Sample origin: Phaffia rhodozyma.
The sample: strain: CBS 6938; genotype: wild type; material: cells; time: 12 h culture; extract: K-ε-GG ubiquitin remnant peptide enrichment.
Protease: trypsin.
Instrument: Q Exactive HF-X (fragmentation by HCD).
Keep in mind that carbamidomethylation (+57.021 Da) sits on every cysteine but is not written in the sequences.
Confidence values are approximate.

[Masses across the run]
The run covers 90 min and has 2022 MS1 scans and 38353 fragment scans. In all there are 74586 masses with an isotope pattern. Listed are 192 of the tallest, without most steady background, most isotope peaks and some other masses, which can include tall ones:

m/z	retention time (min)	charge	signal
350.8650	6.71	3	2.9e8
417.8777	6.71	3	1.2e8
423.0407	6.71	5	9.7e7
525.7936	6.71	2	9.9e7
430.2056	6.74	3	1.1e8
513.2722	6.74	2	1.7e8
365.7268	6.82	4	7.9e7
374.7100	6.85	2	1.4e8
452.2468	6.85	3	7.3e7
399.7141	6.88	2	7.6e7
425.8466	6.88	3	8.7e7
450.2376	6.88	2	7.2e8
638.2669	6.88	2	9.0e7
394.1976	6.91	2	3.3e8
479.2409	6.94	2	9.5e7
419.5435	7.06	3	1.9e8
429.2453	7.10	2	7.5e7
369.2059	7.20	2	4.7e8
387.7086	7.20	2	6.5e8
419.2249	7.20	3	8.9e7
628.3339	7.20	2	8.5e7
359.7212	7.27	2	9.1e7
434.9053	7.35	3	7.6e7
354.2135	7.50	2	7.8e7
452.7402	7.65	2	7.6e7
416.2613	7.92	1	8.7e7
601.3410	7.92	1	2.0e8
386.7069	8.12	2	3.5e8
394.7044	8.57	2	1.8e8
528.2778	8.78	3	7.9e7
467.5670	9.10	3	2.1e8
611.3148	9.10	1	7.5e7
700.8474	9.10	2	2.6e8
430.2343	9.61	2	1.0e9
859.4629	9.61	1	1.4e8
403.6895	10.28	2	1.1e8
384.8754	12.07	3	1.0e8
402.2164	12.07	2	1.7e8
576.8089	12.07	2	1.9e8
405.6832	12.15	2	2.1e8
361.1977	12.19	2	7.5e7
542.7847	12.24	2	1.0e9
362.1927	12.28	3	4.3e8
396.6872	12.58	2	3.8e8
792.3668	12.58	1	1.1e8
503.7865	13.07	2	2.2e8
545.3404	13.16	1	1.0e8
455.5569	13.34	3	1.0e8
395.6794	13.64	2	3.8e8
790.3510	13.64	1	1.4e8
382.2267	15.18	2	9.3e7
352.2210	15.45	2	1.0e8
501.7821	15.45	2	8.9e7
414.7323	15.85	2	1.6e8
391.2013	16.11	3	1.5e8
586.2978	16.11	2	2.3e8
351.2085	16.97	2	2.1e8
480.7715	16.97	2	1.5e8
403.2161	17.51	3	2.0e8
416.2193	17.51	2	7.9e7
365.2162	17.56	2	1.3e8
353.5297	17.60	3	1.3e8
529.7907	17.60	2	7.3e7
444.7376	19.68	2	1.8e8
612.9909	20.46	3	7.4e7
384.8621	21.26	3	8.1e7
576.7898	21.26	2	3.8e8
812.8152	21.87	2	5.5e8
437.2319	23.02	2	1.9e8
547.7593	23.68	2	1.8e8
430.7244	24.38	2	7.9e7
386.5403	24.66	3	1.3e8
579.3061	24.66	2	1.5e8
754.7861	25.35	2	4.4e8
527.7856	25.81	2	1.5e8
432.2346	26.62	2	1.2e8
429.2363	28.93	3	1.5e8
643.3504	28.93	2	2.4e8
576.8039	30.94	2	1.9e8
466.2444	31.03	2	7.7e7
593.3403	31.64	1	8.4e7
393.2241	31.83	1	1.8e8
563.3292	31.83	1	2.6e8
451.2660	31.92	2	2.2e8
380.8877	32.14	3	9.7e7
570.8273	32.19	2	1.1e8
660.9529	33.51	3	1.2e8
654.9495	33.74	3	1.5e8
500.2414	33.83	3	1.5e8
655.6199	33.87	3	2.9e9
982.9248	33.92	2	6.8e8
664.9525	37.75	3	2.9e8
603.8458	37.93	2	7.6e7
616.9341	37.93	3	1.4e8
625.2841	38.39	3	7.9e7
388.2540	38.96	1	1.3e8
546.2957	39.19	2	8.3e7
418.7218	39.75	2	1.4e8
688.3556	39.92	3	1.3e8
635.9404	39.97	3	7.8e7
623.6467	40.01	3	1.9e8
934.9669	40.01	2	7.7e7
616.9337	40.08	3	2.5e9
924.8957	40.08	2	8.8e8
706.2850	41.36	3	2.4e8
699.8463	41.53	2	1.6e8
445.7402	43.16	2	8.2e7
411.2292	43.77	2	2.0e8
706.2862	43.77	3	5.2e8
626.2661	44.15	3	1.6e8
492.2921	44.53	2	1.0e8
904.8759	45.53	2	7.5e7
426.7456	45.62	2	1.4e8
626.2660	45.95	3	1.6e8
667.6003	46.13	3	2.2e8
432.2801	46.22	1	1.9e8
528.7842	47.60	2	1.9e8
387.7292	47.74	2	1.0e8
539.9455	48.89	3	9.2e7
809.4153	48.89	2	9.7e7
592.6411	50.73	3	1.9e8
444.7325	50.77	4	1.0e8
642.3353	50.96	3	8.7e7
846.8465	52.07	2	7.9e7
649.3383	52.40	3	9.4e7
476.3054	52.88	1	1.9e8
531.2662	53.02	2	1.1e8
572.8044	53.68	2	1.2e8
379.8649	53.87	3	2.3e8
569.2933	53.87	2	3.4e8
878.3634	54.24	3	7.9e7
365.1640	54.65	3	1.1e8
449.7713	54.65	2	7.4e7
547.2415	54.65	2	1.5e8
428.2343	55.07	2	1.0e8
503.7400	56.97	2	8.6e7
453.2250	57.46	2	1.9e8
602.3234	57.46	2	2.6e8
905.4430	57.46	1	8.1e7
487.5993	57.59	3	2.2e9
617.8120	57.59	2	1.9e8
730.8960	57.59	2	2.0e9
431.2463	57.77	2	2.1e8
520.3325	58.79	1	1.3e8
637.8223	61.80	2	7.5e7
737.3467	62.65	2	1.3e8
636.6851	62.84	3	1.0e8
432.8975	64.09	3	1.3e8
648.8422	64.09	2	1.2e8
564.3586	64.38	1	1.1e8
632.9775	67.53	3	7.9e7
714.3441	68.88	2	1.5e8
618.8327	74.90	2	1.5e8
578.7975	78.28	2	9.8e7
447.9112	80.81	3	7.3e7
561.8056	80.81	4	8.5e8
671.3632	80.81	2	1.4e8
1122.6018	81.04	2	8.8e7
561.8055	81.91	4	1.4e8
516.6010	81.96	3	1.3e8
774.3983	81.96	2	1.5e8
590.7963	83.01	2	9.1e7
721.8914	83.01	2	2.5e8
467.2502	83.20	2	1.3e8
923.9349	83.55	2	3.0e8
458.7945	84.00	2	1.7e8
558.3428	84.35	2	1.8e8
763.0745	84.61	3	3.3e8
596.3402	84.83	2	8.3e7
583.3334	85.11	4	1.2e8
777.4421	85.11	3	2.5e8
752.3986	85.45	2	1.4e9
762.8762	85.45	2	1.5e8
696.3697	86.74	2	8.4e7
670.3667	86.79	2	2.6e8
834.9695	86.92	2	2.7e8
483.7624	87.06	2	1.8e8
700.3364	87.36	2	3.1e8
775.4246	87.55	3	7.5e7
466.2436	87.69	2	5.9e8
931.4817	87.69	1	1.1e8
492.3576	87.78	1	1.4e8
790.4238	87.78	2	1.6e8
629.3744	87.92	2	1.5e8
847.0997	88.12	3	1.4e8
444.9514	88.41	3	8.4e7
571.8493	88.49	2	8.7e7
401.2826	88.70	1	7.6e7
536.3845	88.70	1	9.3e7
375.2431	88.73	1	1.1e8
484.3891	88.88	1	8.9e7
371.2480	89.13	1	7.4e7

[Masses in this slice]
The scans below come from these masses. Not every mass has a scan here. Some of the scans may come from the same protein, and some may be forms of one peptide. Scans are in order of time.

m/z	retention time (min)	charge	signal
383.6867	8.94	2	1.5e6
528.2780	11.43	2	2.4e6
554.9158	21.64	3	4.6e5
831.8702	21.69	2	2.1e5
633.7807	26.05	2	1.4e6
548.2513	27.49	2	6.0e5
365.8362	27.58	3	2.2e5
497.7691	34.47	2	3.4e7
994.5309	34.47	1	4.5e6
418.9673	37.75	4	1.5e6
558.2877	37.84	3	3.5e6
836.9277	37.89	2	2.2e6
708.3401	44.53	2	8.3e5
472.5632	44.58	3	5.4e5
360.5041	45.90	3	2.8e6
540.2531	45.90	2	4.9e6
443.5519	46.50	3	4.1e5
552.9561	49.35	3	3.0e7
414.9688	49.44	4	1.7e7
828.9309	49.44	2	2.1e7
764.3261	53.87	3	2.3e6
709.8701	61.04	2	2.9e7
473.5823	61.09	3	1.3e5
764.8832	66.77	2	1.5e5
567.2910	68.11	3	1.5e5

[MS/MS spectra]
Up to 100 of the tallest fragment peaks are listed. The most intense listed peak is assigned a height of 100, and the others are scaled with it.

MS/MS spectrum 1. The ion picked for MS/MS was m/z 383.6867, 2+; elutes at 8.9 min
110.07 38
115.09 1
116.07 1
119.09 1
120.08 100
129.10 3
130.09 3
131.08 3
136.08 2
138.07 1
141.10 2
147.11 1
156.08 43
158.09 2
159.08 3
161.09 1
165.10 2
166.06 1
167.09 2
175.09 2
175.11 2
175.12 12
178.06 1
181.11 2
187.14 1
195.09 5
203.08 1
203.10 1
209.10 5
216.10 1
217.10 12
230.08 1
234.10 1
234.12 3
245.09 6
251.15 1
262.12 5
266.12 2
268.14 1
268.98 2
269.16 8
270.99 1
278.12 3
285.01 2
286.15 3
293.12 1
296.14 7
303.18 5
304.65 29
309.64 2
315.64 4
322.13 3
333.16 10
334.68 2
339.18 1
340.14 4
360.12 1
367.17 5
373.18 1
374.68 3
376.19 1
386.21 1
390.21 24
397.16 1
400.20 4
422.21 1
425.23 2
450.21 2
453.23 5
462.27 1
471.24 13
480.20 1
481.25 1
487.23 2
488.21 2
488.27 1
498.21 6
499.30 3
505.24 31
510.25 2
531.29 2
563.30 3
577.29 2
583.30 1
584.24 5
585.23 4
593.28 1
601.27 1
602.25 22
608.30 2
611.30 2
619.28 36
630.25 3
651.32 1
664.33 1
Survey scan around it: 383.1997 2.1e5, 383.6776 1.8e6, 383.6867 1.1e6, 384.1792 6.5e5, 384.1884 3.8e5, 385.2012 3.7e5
Peak identities: y1 +H (156.08), y2 +L (269.16), y3 +M (400.20), y4 +A (471.24), y5 +H (608.30), y5²⁺ (304.65), y6²⁺ +G (333.16), b2 +TG (159.08), b3 +H (296.14), b4 +A (367.17), b5 +M (498.21), b6 +L (611.30), y1-H2O (138.07), y2-H2O (251.15), y4-H2O (453.23), b3-H2O (278.12), b4-H2O²⁺ (175.09), b5-H2O (480.20), b6-H2O (593.28), a2 (131.08), a3 (268.14), a4 (339.18), a6 (583.30), precursor-H2O²⁺ (374.68), internal GHA (266.12), internal HAM (340.14), internal GHAM (397.16), imm. H (110.07)
Proposed sequence: TGHAMLH
Confidence: 0.99

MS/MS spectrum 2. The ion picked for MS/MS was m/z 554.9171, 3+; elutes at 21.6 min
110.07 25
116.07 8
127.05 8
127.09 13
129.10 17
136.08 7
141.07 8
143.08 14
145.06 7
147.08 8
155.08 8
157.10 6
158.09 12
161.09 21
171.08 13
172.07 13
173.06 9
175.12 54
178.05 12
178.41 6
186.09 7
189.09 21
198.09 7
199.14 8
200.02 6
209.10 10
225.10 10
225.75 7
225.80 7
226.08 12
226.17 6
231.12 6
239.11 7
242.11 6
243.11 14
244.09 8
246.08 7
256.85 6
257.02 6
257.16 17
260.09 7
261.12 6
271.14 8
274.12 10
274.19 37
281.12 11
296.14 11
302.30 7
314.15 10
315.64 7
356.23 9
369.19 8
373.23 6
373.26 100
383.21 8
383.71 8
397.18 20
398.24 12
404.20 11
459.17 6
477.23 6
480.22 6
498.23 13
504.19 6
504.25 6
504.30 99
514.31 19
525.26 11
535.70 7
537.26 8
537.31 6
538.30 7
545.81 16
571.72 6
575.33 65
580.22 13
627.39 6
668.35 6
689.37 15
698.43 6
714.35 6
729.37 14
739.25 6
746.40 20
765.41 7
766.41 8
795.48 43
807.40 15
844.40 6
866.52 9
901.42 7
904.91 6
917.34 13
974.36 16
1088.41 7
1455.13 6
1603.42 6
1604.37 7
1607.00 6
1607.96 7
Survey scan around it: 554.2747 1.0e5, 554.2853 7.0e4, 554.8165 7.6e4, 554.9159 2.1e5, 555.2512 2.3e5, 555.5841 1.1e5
Peak identities: y1 +R (175.12), y2 +V (274.19), y3 +V (373.26), y4 +M (504.30), y5 +A (575.33), y6 +N (689.37), y7 +G (746.40), b2 +TS (189.09), b4 +AH (397.18), b5 +T (498.23), b9 (917.34), b9²⁺ (459.17), b10 +G (974.36), b11 +N (1088.41), b12²⁺ +A (580.22), y1-NH3 (158.09), y2-NH3 (257.16), y3-NH3 (356.23), y7-NH3 (729.37), y8-NH3 (844.40), y9-NH3 (901.42), b2-H2O (171.08), b3-H2O (242.11), b5-H2O (480.22), b11-H2O²⁺ (535.70), b12-NH3²⁺ (571.72), a2 (161.09), a4 (369.19), internal SG-H2O (127.05), internal SG (145.06), internal GN (172.07), internal GD (173.06), internal NA (186.09), internal VV (199.14), internal AH (209.10), internal MV (231.12), internal HT (239.11), internal GNA (243.11), internal SGD (260.09), internal SAH (296.14), imm. H (110.07)
Proposed sequence: TSAHTCSGDGNAMVVR
Confidence: 0.99

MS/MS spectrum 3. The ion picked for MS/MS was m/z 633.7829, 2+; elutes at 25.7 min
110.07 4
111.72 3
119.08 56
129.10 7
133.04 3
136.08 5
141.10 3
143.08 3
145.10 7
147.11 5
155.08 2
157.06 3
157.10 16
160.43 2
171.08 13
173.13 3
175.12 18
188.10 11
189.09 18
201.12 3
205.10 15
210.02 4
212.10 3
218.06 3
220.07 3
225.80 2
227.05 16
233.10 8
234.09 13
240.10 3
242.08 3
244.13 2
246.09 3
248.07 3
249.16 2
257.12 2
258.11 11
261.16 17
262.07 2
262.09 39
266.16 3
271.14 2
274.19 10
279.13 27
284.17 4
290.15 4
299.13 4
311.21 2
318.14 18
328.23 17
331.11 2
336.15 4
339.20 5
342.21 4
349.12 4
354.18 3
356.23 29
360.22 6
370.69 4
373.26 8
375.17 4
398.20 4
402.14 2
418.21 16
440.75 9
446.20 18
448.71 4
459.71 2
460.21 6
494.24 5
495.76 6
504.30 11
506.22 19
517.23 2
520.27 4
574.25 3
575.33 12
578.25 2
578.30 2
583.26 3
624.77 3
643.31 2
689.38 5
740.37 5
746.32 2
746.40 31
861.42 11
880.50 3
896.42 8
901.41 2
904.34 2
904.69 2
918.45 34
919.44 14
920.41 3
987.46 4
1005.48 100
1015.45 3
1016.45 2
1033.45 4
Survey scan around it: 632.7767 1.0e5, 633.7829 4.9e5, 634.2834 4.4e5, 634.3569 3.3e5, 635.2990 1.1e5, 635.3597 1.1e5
Relative to scan 2, the neutral mass is about 396.18 Da lighter. The peaks in common include scan 2's y1, y2, y3, y4, y5, y6 and y7.
Peak identities: y1 +R (175.12), y2 +V (274.19), y3 +V (373.26), y4 +M (504.30), y5 +A (575.33), y6 +N (689.38), y7 +G (746.40), y8 +D (861.42), y9 +G (918.45), y10 +S (1005.48), y11²⁺ +C (583.26), b2 +TC (262.09), b3 +S (349.12), y3-NH3 (356.23), y9-NH3 (901.41), y10-H2O (987.46), y10-H2O²⁺ (494.24), y11-H2O²⁺ (574.25), b3-H2O (331.11), a2 (234.09), precursor-H2O²⁺ (624.77), imm. C(cam) (133.04)
Proposed sequence: TCSGDGNAMVVR
Confidence: 0.99

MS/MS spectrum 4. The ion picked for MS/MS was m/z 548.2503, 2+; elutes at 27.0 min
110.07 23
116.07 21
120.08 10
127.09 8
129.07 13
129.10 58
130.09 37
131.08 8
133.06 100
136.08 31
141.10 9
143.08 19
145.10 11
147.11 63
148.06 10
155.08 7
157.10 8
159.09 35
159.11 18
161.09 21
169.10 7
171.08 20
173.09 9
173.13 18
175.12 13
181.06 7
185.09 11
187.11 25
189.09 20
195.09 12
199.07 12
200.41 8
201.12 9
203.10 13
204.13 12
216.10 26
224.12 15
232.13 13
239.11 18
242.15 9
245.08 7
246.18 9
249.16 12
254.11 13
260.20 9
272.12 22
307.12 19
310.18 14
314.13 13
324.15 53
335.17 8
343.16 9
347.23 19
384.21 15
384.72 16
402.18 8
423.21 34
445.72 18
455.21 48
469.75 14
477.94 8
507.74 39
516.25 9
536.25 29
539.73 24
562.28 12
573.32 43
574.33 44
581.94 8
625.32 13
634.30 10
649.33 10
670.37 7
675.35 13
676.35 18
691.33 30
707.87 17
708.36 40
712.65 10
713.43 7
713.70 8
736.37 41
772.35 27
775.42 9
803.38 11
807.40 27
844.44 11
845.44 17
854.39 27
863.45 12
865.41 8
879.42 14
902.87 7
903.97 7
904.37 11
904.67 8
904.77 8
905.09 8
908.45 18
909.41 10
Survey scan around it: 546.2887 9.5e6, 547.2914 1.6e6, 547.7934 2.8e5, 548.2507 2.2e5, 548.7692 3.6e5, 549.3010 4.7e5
Peak identities: y1 +K (147.11), y2 +V (246.18), y3 +T (347.23), y5 +YD (625.32), y6 +M(+15.99) (772.35), y7 +H (909.41), y7²⁺ (455.21), b2 +WH (324.15), y1-H2O (129.10), y1-NH3 (130.09), y6-CH4SO (708.36), y7-CH4SO²⁺ (423.21), precursor-CH4SO²⁺ (516.25), precursor-NH3²⁺ (539.73), imm. H (110.07), imm. Y (136.08), imm. W (159.09)
Proposed sequence: WHM(+15.99)YDTVK
Confidence: 0.99
Another precursor seems to contribute: STTASISNMGK, 2+, precursor 548.77. Ions: b2 (189.09), y2 (204.13), y3 (335.17), y5 (536.25), y6 (649.33), y7 (736.37), y8 (807.40), y9 (908.45)

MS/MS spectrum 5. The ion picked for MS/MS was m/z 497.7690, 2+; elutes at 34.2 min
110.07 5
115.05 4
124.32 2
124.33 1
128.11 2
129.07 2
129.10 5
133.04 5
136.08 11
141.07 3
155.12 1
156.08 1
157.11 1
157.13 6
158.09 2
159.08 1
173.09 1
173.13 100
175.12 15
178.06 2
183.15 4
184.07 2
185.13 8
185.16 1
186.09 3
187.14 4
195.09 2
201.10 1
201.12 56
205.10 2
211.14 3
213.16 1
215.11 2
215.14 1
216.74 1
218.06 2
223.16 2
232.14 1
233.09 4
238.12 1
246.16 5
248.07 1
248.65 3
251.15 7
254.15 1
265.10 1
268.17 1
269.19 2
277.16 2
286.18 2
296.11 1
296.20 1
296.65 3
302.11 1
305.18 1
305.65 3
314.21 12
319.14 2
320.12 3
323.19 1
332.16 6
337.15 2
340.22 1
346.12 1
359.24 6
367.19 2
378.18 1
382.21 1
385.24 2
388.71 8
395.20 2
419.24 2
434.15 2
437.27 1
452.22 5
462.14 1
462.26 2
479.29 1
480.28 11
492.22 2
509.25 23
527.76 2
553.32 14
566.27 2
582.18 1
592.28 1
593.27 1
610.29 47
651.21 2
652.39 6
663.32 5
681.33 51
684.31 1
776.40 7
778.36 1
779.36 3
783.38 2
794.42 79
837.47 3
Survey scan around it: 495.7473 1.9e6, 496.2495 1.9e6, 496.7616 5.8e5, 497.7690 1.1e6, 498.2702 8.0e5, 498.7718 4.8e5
Peak identities: y1 +R (175.12), y2 +G (232.14), y3 +Y (395.20), y4 +G (452.22), y5 +G (509.25), y6 +T (610.29), y6²⁺ (305.65), y7 +A (681.33), y8 +L (794.42), b2 +TV (201.12), b3 +L (314.21), b4 +A (385.24), y1-H2O (157.11), y1-NH3 (158.09), y2-NH3 (215.11), y3-NH3 (378.18), y5-NH3 (492.22), y6-H2O (592.28), y6-NH3 (593.27), y6-H2O²⁺ (296.65), y7-H2O (663.32), y7-H2O²⁺ (332.16), y8-H2O (776.40), y8-H2O²⁺ (388.71), b3-H2O (296.20), a2 (173.13), internal GG (115.05), internal TG-H2O (141.07), internal LA-CO (157.13), internal TG (159.08), internal AT (173.09), internal LA (185.13), internal VL-CO (185.16), internal VL (213.16), internal LAT-H2O (268.17), internal LAT (286.18), imm. Y (136.08)
Proposed sequence: TVLATGGYGR
Confidence: 0.99

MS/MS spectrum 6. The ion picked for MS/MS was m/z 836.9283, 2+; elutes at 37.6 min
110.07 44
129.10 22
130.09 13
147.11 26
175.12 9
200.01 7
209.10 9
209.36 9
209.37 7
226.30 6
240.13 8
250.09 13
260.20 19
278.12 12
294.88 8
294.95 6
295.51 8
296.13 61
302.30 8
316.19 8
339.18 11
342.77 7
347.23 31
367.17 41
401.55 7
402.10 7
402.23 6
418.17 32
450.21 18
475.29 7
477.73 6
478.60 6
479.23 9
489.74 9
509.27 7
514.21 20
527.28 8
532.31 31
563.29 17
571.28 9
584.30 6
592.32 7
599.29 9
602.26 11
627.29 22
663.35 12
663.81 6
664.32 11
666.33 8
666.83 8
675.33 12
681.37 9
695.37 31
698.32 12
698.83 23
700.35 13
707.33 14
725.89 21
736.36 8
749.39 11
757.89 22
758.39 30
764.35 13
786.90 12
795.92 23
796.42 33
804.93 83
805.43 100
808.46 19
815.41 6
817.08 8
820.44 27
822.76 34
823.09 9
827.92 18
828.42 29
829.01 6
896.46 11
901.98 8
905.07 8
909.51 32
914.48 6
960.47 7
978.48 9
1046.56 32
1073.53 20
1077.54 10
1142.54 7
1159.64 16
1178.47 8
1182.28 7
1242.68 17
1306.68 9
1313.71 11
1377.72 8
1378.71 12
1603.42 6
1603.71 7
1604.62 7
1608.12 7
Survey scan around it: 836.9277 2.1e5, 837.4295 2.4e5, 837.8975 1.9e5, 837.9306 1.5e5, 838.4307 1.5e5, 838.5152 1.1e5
Compared with scan 1, the neutral mass is about 906.48 Da heavier. Recurring here: scan 1's b3 and b4. Moved by the same mass, divided by the ion's charge: that scan's y3 to 1306.68 (y11 here), y4 to 1377.72 (y12 here), y5²⁺ to 757.89 (y13²⁺ here).
Peak identities: y1 +K (147.11), y2 +L (260.20), y3 +S (347.23), y4 +Q (475.29), y5 +G (532.31), y6 +Y (695.37), y7 +L (808.46), y8 +T (909.51), y9 +H (1046.56), y10 +L (1159.64), y11 +M(+15.99) (1306.68), y12 +A (1377.72), y13²⁺ +H (757.89), b3 +TGH (296.13), b4 +A (367.17), b5 +M(+15.99) (514.21), b6 +L (627.29), b7 +H (764.35), b9 +TL (978.48), b9²⁺ (489.74), b10²⁺ +Y (571.28), b12²⁺ +GQ (663.81), b13²⁺ +S (707.33), y1-H2O (129.10), y1-NH3 (130.09), y11-CH4SO (1242.68), y12-CH4SO (1313.71), y13-CH4SO²⁺ (725.89), y13-NH3²⁺ (749.39), b3-H2O (278.12), b5-CH4SO (450.21), b6-CH4SO (563.29), b7-CH4SO (700.35), b9-CH4SO (914.48), b9-H2O (960.47), b10-CH4SO (1077.54), b13-H2O²⁺ (698.32), a4 (339.18), a6 (599.29), a7 (736.36), precursor-CH4SO²⁺ (804.93), precursor-H2O²⁺ (827.92), internal HA (209.10), imm. H (110.07), y13²⁺ iso1 (758.39), precursor-CH4SO²⁺ iso1 (805.43), precursor-H2O²⁺ iso1 (828.42), y12 iso1 (1378.71)
Proposed sequence: TGHAM(+15.99)LHTLYGQSLK
Confidence: 0.99

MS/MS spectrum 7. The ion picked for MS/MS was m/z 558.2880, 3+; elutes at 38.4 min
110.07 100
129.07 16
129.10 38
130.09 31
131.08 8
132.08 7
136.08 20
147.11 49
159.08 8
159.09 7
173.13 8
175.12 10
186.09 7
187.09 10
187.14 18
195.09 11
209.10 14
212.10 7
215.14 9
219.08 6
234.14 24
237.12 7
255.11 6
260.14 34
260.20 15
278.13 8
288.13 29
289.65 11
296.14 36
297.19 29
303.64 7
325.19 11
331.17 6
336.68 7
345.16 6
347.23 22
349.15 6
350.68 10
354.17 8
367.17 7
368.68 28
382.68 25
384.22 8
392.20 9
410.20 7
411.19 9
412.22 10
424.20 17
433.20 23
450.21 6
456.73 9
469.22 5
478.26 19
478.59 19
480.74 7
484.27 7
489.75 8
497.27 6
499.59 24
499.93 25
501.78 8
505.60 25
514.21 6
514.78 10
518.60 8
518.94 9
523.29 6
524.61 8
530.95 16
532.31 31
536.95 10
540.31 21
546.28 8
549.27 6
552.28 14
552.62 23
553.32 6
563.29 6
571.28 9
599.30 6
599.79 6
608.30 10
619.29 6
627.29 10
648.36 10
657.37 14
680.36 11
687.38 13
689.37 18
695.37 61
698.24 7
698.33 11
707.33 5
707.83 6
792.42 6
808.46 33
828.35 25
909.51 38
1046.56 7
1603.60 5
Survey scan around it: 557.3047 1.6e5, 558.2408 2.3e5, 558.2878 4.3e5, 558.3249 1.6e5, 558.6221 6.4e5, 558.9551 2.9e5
Same neutral mass as scan 6, at another charge. Recurring here: that scan's y1, y2, y3, y5, y6, y7, y8 and y9.
Peak identities: y1 +K (147.11), y2 +L (260.20), y3 +S (347.23), y5 +GQ (532.31), y6 +Y (695.37), y7 +L (808.46), y8 +T (909.51), y9 +H (1046.56), y12²⁺ +AM(+15.99)L (689.37), y13³⁺ +H (505.60), y14³⁺ +G (524.61), b2 +TG (159.08), b3 +H (296.14), b4 +A (367.17), b5 +M(+15.99) (514.21), b6 +L (627.29), b7²⁺ +H (382.68), b8²⁺ +T (433.20), b9²⁺ +L (489.75), b10²⁺ +Y (571.28), b11²⁺ +G (599.79), b13²⁺ +QS (707.33), y1-H2O (129.10), y1-NH3 (130.09), y9-H2O²⁺ (514.78), y12-CH4SO²⁺ (657.37), y12-H2O²⁺ (680.36), b3-H2O (278.13), b5-CH4SO (450.21), b6-CH4SO (563.29), b8-H2O²⁺ (424.20), b9-H2O²⁺ (480.74), b13-H2O²⁺ (698.33), a2 (131.08), a6 (599.30), precursor-CH4SO³⁺ (536.95), precursor-H2O³⁺ (552.28), internal GQ (186.09), internal TL-CO (187.14), internal GH (195.09), internal HA (209.10), internal TL (215.14), internal AM(+15.99) (219.08), internal YGQ (349.15), internal HAM(+15.99)L (469.22), imm. H (110.07), imm. Y (136.08), precursor-H2O³⁺ iso1 (552.62), b13²⁺ iso1 (707.83)
Proposed sequence: TGHAM(+15.99)LHTLYGQSLK
Confidence: 0.99

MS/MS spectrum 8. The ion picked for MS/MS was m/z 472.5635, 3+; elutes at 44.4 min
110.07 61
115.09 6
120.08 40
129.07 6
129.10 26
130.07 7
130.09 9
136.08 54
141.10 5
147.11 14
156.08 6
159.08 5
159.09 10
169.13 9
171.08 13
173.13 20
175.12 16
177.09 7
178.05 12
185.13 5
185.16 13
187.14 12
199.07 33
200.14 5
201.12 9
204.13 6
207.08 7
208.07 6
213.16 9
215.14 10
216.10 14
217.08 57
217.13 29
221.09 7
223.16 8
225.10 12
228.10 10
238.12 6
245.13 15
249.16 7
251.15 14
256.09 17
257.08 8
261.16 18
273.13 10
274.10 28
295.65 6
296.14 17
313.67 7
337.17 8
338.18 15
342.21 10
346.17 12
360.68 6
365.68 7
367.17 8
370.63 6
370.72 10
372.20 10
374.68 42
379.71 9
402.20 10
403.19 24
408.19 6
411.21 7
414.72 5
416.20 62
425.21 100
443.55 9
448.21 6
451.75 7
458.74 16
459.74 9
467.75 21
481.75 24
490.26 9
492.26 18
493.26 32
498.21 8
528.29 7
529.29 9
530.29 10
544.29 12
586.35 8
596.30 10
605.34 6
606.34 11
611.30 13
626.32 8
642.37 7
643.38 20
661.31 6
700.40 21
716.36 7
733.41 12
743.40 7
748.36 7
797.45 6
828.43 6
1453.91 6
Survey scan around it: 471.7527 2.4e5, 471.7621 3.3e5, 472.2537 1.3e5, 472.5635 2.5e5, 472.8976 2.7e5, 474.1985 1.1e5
Against scan 1, the neutral mass is about 649.31 Da heavier. Shared peaks include scan 1's b2, b3, b4, b5 and b6.
Peak identities: y7²⁺ (403.19), y8²⁺ +L (459.74), b2 +TG (159.08), b3 +H (296.14), b4 +A (367.17), b5 +M (498.21), b6 +L (611.30), b7 +H (748.36), b7²⁺ (374.68), b8²⁺ +T (425.21), b9²⁺ +L (481.75), y2-H2O (216.10), y2-NH3 (217.08), y3-NH3 (274.10), b7-H2O²⁺ (365.68), b8-H2O²⁺ (416.20), imm. H (110.07), imm. Y (136.08)
Proposed sequence: TGHAMLHTLYGQS
Confidence: 0.99

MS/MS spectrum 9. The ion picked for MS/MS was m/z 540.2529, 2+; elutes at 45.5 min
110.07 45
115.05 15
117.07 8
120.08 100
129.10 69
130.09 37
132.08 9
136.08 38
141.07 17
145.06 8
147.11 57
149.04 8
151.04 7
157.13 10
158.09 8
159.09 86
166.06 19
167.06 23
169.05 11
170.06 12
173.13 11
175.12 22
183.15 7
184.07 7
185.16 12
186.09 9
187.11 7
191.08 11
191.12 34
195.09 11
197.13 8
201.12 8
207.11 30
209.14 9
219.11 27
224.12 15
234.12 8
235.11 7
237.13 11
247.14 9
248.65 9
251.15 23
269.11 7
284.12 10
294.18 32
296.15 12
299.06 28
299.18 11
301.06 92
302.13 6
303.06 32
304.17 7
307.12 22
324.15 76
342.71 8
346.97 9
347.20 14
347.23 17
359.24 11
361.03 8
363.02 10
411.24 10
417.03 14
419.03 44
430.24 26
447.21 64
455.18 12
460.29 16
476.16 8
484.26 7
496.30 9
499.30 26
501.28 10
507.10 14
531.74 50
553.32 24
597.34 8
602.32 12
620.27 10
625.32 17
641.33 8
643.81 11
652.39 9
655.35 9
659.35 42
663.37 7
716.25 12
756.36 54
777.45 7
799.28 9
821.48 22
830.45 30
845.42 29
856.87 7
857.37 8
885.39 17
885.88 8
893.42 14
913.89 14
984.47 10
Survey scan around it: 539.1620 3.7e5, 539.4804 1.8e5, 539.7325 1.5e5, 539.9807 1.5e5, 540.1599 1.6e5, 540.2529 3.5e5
Compared with scan 4, the neutral mass is about 15.99 Da lighter. Recurring here: scan 4's b2, y1, y3 and y5. Moved by the same mass, divided by the ion's charge: scan 4's y6 to 756.36, y7 to 893.42, y7²⁺ to 447.21.
Peak identities: y1 +K (147.11), y3 +TV (347.23), y5 +YD (625.32), y6 +M (756.36), y7 +H (893.42), y7²⁺ (447.21), b2 +WH (324.15), b3 +M (455.18), y1-H2O (129.10), y1-NH3 (130.09), a2 (296.15), precursor-NH3²⁺ (531.74), imm. H (110.07), imm. Y (136.08), imm. W (159.09)
Proposed sequence: WHMYDTVK
Confidence: 0.99

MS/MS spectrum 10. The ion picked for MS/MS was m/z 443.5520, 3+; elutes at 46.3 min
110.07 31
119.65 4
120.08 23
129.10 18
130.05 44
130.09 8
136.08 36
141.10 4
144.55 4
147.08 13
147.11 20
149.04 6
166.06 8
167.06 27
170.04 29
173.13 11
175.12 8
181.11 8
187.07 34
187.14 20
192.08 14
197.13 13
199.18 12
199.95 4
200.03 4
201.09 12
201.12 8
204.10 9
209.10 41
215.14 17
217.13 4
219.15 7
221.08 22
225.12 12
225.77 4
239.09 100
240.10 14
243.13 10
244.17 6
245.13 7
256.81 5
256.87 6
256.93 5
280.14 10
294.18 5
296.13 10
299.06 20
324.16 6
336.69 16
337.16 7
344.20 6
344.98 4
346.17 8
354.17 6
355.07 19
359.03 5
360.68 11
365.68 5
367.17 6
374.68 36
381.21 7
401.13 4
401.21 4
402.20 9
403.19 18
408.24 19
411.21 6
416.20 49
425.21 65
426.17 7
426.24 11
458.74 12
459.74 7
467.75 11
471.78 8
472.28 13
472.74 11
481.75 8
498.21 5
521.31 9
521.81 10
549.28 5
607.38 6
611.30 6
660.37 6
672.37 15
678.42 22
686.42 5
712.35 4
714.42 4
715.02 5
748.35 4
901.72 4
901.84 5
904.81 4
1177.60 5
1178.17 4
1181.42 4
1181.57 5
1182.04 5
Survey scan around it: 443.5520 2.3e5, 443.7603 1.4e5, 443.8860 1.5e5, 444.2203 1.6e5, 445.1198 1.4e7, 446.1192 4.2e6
Against scan 8, the neutral mass is about 87.03 Da lighter. Shared peaks include that scan's b3, b4, b5, b6, b7, b7²⁺, b8²⁺ and b9²⁺.
Peak identities: y1 +Q (147.08), y2 +G (204.10), b3 +TGH (296.13), b4 +A (367.17), b5 +M (498.21), b6 +L (611.30), b7 +H (748.35), b7²⁺ (374.68), b8²⁺ +T (425.21), b9²⁺ +L (481.75), y1-NH3 (130.05), y2-NH3 (187.07), b7-H2O²⁺ (365.68), b8-H2O²⁺ (416.20), b9-H2O²⁺ (472.74), imm. H (110.07), imm. Y (136.08)
Proposed sequence: TGHAMLHTLYGQ
Confidence: 0.99

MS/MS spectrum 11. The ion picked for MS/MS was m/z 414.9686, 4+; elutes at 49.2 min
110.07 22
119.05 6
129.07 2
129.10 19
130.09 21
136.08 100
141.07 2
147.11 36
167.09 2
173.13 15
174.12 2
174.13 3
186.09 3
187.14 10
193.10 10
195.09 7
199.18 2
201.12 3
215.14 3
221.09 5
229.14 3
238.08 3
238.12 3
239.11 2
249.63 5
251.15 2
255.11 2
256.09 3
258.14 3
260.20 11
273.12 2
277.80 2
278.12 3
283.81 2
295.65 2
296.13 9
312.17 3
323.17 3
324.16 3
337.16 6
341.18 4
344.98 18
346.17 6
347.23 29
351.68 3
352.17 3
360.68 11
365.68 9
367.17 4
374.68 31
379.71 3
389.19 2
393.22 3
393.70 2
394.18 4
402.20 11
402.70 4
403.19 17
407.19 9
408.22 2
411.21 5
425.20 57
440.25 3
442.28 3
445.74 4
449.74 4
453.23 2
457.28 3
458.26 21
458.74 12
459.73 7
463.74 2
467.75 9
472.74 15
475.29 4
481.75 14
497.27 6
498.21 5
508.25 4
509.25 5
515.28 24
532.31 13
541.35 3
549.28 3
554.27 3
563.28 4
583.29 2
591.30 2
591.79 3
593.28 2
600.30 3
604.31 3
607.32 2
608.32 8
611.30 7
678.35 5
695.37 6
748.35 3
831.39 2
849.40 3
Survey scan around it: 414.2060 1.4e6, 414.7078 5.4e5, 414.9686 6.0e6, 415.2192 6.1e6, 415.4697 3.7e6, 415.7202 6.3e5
Relative to scan 6, this peptide measures about 16.00 Da lighter. Recurring here: scan 6's b3, b4, y1, y2, y3, y4, y5 and y6. Shifted by that mass, divided by the ion's charge: that scan's b5 to 498.21, b6 to 611.30, b7 to 748.35, b9²⁺ to 481.75, b10²⁺ to 563.28.
Peak identities: y1 +K (147.11), y2 +L (260.20), y3 +S (347.23), y3²⁺ (174.12), y4 +Q (475.29), y5 +G (532.31), y6 +Y (695.37), b3 +TGH (296.13), b4 +A (367.17), b5 +M (498.21), b6 +L (611.30), b7 +H (748.35), b7²⁺ (374.68), b8 +T (849.40), b8²⁺ (425.20), b8³⁺ (283.81), b9²⁺ +L (481.75), b10²⁺ +Y (563.28), b11²⁺ +G (591.79), y1-H2O (129.10), y1-NH3 (130.09), y4-H2O (457.28), y4-NH3 (458.26), y4-H2O²⁺ (229.14), y5-NH3 (515.28), y5-NH3²⁺ (258.14), y6-NH3 (678.35), b2-H2O (141.07), b3-H2O (278.12), b6-H2O (593.28), b7-H2O²⁺ (365.68), b8-H2O (831.39), b9-H2O²⁺ (472.74), b10-H2O²⁺ (554.27), internal GH-CO (167.09), internal SL-CO (173.13), internal GQ (186.09), internal TL-CO (187.14), internal YG-CO (193.10), internal GH (195.09), internal SL (201.12), internal TL (215.14), internal YG (221.09), internal HT (239.11), internal LH (251.15), internal GQS-H2O (255.11), internal GQS (273.12), internal HAML (453.23), imm. H (110.07), imm. Y (136.08)
Proposed sequence: TGHAMLHTLYGQSLK
Confidence: 0.99

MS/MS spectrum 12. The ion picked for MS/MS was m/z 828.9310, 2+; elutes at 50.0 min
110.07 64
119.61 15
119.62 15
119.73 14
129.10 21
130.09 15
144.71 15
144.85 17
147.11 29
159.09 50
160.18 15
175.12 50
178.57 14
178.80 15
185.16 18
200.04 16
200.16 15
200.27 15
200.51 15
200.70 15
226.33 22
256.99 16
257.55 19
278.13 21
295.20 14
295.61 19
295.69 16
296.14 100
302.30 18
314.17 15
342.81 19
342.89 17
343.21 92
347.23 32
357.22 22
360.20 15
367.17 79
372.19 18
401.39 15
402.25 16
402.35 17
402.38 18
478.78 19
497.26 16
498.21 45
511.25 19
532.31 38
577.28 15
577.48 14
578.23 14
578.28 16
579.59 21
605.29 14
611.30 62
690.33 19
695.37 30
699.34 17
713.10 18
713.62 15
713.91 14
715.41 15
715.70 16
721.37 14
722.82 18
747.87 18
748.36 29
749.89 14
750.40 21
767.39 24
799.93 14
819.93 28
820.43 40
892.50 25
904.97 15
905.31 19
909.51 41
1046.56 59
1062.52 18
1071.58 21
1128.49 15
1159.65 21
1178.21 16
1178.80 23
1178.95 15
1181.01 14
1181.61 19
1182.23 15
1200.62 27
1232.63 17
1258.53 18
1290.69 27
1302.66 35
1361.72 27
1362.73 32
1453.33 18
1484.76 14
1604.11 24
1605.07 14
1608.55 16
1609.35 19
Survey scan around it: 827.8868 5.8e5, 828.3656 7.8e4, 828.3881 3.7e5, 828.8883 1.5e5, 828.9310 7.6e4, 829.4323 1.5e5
Same neutral mass as scan 11, in a different charge state. The peaks in common include that scan's b4, b5, b6, b7, y1, y3, y5 and y6.
Peak identities: y1 +K (147.11), y3 +SL (347.23), y5 +GQ (532.31), y6 +Y (695.37), y8 +TL (909.51), y9 +H (1046.56), y10 +L (1159.65), y11 +M (1290.69), y12 +A (1361.72), y13²⁺ +H (749.89), b3 +TGH (296.14), b4 +A (367.17), b5 +M (498.21), b6 +L (611.30), b7 +H (748.36), b13²⁺ (699.34), y1-H2O (129.10), y1-NH3 (130.09), b3-H2O (278.13), b13-H2O²⁺ (690.33), precursor-H2O²⁺ (819.93), imm. H (110.07), precursor-H2O²⁺ iso1 (820.43), y12 iso1 (1362.73)
Proposed sequence: TGHAMLHTLYGQSLK
Confidence: 0.99

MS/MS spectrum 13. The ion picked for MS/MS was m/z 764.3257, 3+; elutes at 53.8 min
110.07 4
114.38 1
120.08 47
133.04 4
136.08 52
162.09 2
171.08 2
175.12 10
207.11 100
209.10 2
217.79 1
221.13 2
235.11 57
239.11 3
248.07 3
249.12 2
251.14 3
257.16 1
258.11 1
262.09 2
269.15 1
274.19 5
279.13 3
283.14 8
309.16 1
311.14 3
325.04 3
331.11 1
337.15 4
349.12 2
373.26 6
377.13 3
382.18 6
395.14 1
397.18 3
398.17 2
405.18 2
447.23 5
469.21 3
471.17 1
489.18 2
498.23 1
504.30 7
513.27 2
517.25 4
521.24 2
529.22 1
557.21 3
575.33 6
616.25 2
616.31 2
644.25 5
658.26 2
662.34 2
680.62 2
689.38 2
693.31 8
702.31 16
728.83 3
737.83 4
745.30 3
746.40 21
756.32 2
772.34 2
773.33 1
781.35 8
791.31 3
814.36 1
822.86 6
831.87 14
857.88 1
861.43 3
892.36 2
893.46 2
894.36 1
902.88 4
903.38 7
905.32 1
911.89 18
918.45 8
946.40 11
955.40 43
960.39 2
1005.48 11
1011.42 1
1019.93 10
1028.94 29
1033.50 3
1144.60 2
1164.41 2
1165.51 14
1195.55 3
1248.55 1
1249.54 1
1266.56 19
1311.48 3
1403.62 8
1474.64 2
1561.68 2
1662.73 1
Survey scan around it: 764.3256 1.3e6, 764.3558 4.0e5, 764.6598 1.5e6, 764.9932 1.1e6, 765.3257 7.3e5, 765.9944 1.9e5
Relative to scan 2, this peptide measures about 628.23 Da heavier. The peaks in common include that scan's y1, y2, y3, y4, y5, y6 and y7.
Peak identities: y1 +R (175.12), y2 +V (274.19), y3 +V (373.26), y4 +M (504.30), y5 +A (575.33), y6 +N (689.38), y7 +G (746.40), y8 +D (861.43), y9 +G (918.45), y10 +S (1005.48), y11 +C (1165.51), y12 +T (1266.56), y13 +H (1403.62), y13²⁺ (702.31), y14 +A (1474.64), y14²⁺ (737.83), y15 +S (1561.68), y15²⁺ (781.35), y16 +T (1662.73), y16²⁺ (831.87), y17²⁺ +C (911.89), y18²⁺ +S (955.40), y19²⁺ +F (1028.94), b2 +AY (235.11), b3 +F (382.18), b4 +S (469.21), y2-NH3 (257.16), y12-H2O (1248.55), y13-H2O²⁺ (693.31), y14-H2O²⁺ (728.83), y15-H2O²⁺ (772.34), y16-H2O²⁺ (822.86), y17-H2O²⁺ (902.88), y17-NH3²⁺ (903.38), y18-H2O²⁺ (946.40), y19-H2O²⁺ (1019.93), a2 (207.11), internal AH (209.10), internal HT (239.11), internal SC (248.07), internal CT (262.09), internal YF-CO (283.14), internal YF (311.14), internal SCT-H2O (331.11), internal SCT (349.12), internal FSC-H2O (377.13), internal FSC (395.14), internal TSAH (397.18), internal YFS (398.17), imm. H (110.07), imm. F (120.08), imm. C(cam) (133.04), imm. Y (136.08), y12-H2O iso1 (1249.54)
Proposed sequence: AYFSCTSAHTCSGDGNAMVVR
Confidence: 0.99

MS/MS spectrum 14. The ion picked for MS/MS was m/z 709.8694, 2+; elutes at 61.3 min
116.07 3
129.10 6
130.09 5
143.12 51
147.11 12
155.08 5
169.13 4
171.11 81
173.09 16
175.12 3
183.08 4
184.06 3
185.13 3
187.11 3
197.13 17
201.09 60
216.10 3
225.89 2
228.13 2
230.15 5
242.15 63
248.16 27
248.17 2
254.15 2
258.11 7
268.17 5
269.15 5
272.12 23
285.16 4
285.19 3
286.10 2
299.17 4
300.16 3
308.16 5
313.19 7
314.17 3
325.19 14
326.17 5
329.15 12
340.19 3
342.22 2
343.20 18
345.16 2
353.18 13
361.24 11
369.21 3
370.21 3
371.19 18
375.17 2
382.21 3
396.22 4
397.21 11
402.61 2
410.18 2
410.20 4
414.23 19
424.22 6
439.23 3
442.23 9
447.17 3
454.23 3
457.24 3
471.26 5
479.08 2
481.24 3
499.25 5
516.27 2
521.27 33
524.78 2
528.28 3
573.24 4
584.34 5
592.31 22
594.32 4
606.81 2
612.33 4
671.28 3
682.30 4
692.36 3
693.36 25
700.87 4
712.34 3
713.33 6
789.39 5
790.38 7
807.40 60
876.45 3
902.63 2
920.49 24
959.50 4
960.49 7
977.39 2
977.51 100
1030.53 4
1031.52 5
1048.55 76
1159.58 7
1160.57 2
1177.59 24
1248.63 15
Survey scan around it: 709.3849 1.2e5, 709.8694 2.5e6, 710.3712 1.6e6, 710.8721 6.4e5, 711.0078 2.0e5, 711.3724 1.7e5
Peak identities: y1 +K (147.11), y2 +T (248.16), y3 +I (361.24), y4 +C (521.27), y5 +A (592.31), y6 +T (693.36), y7 +N (807.40), y8 +L (920.49), y9 +G (977.51), y10 +A (1048.55), y10²⁺ (524.78), y11 +E (1177.59), y12 +A (1248.63), b2 +GL (171.11), b3 +A (242.15), b4 +E (371.19), b5 +A (442.23), b6 +G (499.25), b7 +L (612.33), y1-H2O (129.10), y1-NH3 (130.09), y2-H2O (230.15), y7-H2O (789.39), y7-NH3 (790.38), y9-H2O (959.50), y9-NH3 (960.49), y10-H2O (1030.53), y10-NH3 (1031.52), y10-NH3²⁺ (516.27), y11-H2O (1159.58), y11-NH3 (1160.57), b4-H2O (353.18), b5-H2O (424.22), b6-H2O (481.24), b7-H2O (594.32), a2 (143.12), a4 (343.20), a5 (414.23), a6 (471.26), a7 (584.34), precursor-H2O²⁺ (700.87), internal TA-H2O (155.08), internal TA (173.09), internal AE-H2O (183.08), internal LA (185.13), internal AE (201.09), internal NT (216.10), internal LN (228.13), internal EAG (258.11), internal AEA (272.12), internal GLN (285.16), internal LAE (314.17), internal AEAG (329.15), internal ACI (345.16), internal CIT (375.17), internal NTAC (447.17)
Proposed sequence: GLAEAGLNTACITK
Confidence: 0.99

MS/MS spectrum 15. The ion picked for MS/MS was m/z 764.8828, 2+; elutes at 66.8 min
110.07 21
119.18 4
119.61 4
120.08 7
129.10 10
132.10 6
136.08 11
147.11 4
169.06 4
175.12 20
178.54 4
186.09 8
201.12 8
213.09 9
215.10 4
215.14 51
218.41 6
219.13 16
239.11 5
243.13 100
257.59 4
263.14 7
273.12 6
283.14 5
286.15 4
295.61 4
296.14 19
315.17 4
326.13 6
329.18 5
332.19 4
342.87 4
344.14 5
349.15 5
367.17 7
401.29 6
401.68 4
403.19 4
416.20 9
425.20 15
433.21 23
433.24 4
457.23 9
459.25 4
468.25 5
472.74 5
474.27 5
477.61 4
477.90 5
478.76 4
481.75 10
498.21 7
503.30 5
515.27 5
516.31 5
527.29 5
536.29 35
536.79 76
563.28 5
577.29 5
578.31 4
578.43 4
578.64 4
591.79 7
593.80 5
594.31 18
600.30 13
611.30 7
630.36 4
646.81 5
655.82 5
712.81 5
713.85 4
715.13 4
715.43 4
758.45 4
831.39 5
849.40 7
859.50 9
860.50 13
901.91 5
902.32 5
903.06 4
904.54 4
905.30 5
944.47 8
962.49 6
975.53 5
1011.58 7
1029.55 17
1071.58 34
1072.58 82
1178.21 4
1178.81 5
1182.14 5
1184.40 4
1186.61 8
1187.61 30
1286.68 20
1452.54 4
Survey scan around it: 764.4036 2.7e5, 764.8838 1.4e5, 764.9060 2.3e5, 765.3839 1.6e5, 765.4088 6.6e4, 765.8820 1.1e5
Relative to scan 8, this peptide measures about 113.08 Da heavier. Recurring here: that scan's b3, b4, b5, b6, b8²⁺ and b9²⁺.
Peak identities: y1 +L (132.10), y2 +S (219.13), b3 +TGH (296.14), b4 +A (367.17), b5 +M (498.21), b6 +L (611.30), b8 +HT (849.40), b8²⁺ (425.20), b9 +L (962.49), b9²⁺ (481.75), b10²⁺ +Y (563.28), b11²⁺ +G (591.79), b12²⁺ +Q (655.82), y2-H2O (201.12), y3-H2O (329.18), b8-H2O (831.39), b8-H2O²⁺ (416.20), b9-H2O (944.47), b9-H2O²⁺ (472.74), b12-H2O²⁺ (646.81), imm. H (110.07), imm. Y (136.08)
Proposed sequence: TGHAMLHTLYGQSL
Confidence: 0.99

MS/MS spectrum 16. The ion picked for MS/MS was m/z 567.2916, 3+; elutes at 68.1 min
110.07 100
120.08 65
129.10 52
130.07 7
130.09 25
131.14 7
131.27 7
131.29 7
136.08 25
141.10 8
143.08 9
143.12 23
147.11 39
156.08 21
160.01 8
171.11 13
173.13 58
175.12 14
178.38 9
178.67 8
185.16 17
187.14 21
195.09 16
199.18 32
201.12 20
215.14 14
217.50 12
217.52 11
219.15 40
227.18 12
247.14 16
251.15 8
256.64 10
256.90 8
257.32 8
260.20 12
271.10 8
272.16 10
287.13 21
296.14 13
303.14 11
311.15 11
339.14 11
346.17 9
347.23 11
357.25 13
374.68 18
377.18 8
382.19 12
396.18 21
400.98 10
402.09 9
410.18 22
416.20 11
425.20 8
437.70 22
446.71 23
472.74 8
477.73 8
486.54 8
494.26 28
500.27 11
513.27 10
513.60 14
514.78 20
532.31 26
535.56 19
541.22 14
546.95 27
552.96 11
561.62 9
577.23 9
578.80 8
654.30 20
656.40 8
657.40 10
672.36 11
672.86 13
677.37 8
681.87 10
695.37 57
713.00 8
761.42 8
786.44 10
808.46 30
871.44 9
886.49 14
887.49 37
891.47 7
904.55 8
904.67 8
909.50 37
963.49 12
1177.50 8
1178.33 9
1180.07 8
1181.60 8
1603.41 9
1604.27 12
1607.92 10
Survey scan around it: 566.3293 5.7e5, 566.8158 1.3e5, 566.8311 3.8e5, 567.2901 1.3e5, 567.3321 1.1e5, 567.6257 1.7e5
Compared with scan 12, the neutral mass is about 43.01 Da heavier. The peaks in common include that scan's y1, y3, y5, y6 and y8. Shifted by that mass: scan 12's b3 to 339.14, b4 to 410.18, b5 to 541.22, b6 to 654.30.
Peak identities: y1 +K (147.11), y2 +L (260.20), y3 +S (347.23), y5 +GQ (532.31), y6 +Y (695.37), y7 +L (808.46), y8 +T (909.50), y13³⁺ (500.27), b3 +(+43.01)-TGH (339.14), b4 +A (410.18), b5 +M (541.22), b6 +L (654.30), b7²⁺ +H (396.18), b8²⁺ +T (446.71), y1-H2O (129.10), y1-NH3 (130.09), y9-H2O²⁺ (514.78), y12-H2O²⁺ (672.36), b8-H2O²⁺ (437.70), a3 (311.15), precursor-NH3³⁺ (561.62), imm. H (110.07), imm. Y (136.08), y12-H2O²⁺ iso1 (672.86)
Proposed sequence: (+43.01)-TGHAMLHTLYGQSLK
Confidence: 0.80

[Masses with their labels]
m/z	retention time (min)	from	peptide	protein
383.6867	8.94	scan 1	TGHAMLH	Succinate dehydrogenase [ubiquinone] flavoprotein subunit, mitochondrial (A0A0F7SV99)
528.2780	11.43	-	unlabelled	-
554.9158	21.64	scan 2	TSAHTCSGDGNAMVVR	Succinate dehydrogenase [ubiquinone] flavoprotein subunit, mitochondrial (A0A0F7SV99)
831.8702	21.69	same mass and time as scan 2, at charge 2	TSAHTCSGDGNAMVVR	Succinate dehydrogenase [ubiquinone] flavoprotein subunit, mitochondrial (A0A0F7SV99)
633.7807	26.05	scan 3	TCSGDGNAMVVR	Succinate dehydrogenase [ubiquinone] flavoprotein subunit, mitochondrial (A0A0F7SV99)
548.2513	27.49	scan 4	WHM(+15.99)YDTVK	Succinate dehydrogenase [ubiquinone] flavoprotein subunit, mitochondrial (A0A0F7SV99)
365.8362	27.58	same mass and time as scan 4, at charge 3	WHM(+15.99)YDTVK	Succinate dehydrogenase [ubiquinone] flavoprotein subunit, mitochondrial (A0A0F7SV99)
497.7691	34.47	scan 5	TVLATGGYGR	Succinate dehydrogenase [ubiquinone] flavoprotein subunit, mitochondrial (A0A0F7SV99)
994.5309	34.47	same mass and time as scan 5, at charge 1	TVLATGGYGR	Succinate dehydrogenase [ubiquinone] flavoprotein subunit, mitochondrial (A0A0F7SV99)
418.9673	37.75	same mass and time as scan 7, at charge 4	TGHAM(+15.99)LHTLYGQSLK	Succinate dehydrogenase [ubiquinone] flavoprotein subunit, mitochondrial (A0A0F7SV99)
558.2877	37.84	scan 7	TGHAM(+15.99)LHTLYGQSLK	Succinate dehydrogenase [ubiquinone] flavoprotein subunit, mitochondrial (A0A0F7SV99)
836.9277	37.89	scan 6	TGHAM(+15.99)LHTLYGQSLK	Succinate dehydrogenase [ubiquinone] flavoprotein subunit, mitochondrial (A0A0F7SV99)
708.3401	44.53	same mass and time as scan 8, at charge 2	TGHAMLHTLYGQS	Succinate dehydrogenase [ubiquinone] flavoprotein subunit, mitochondrial (A0A0F7SV99)
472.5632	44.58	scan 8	TGHAMLHTLYGQS	Succinate dehydrogenase [ubiquinone] flavoprotein subunit, mitochondrial (A0A0F7SV99)
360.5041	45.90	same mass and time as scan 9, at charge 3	WHMYDTVK	Succinate dehydrogenase [ubiquinone] flavoprotein subunit, mitochondrial (A0A0F7SV99)
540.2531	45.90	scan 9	WHMYDTVK	Succinate dehydrogenase [ubiquinone] flavoprotein subunit, mitochondrial (A0A0F7SV99)
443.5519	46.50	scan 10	TGHAMLHTLYGQ	Succinate dehydrogenase [ubiquinone] flavoprotein subunit, mitochondrial (A0A0F7SV99)
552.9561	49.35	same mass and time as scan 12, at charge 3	TGHAMLHTLYGQSLK	Succinate dehydrogenase [ubiquinone] flavoprotein subunit, mitochondrial (A0A0F7SV99)
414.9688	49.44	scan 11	TGHAMLHTLYGQSLK	Succinate dehydrogenase [ubiquinone] flavoprotein subunit, mitochondrial (A0A0F7SV99)
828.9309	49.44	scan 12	TGHAMLHTLYGQSLK	Succinate dehydrogenase [ubiquinone] flavoprotein subunit, mitochondrial (A0A0F7SV99)
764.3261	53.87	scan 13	AYFSCTSAHTCSGDGNAMVVR	Succinate dehydrogenase [ubiquinone] flavoprotein subunit, mitochondrial (A0A0F7SV99)
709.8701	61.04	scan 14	GLAEAGLNTACITK	Succinate dehydrogenase [ubiquinone] flavoprotein subunit, mitochondrial (A0A0F7SV99)
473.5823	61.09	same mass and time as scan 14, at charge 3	GLAEAGLNTACITK	Succinate dehydrogenase [ubiquinone] flavoprotein subunit, mitochondrial (A0A0F7SV99)
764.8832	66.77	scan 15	TGHAMLHTLYGQSL	Succinate dehydrogenase [ubiquinone] flavoprotein subunit, mitochondrial (A0A0F7SV99)
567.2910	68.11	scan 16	(+43.01)-TGHAMLHTLYGQSLK (uncertain)	Succinate dehydrogenase [ubiquinone] flavoprotein subunit, mitochondrial (A0A0F7SV99), if the peptide is right

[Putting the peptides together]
- Scans 1, 2, 3, 4, 5, 6, 7, 8, 9, 10, 11, 12, 13, 14 and 15: 11 peptides of Succinate dehydrogenase [ubiquinone] flavoprotein subunit, mitochondrial (A0A0F7SV99, Phaffia rhodozyma). These scans cover residues 69-82, 111-118, 186-200 and 243-273 of its 639 residues. Scan 16 may belong here too.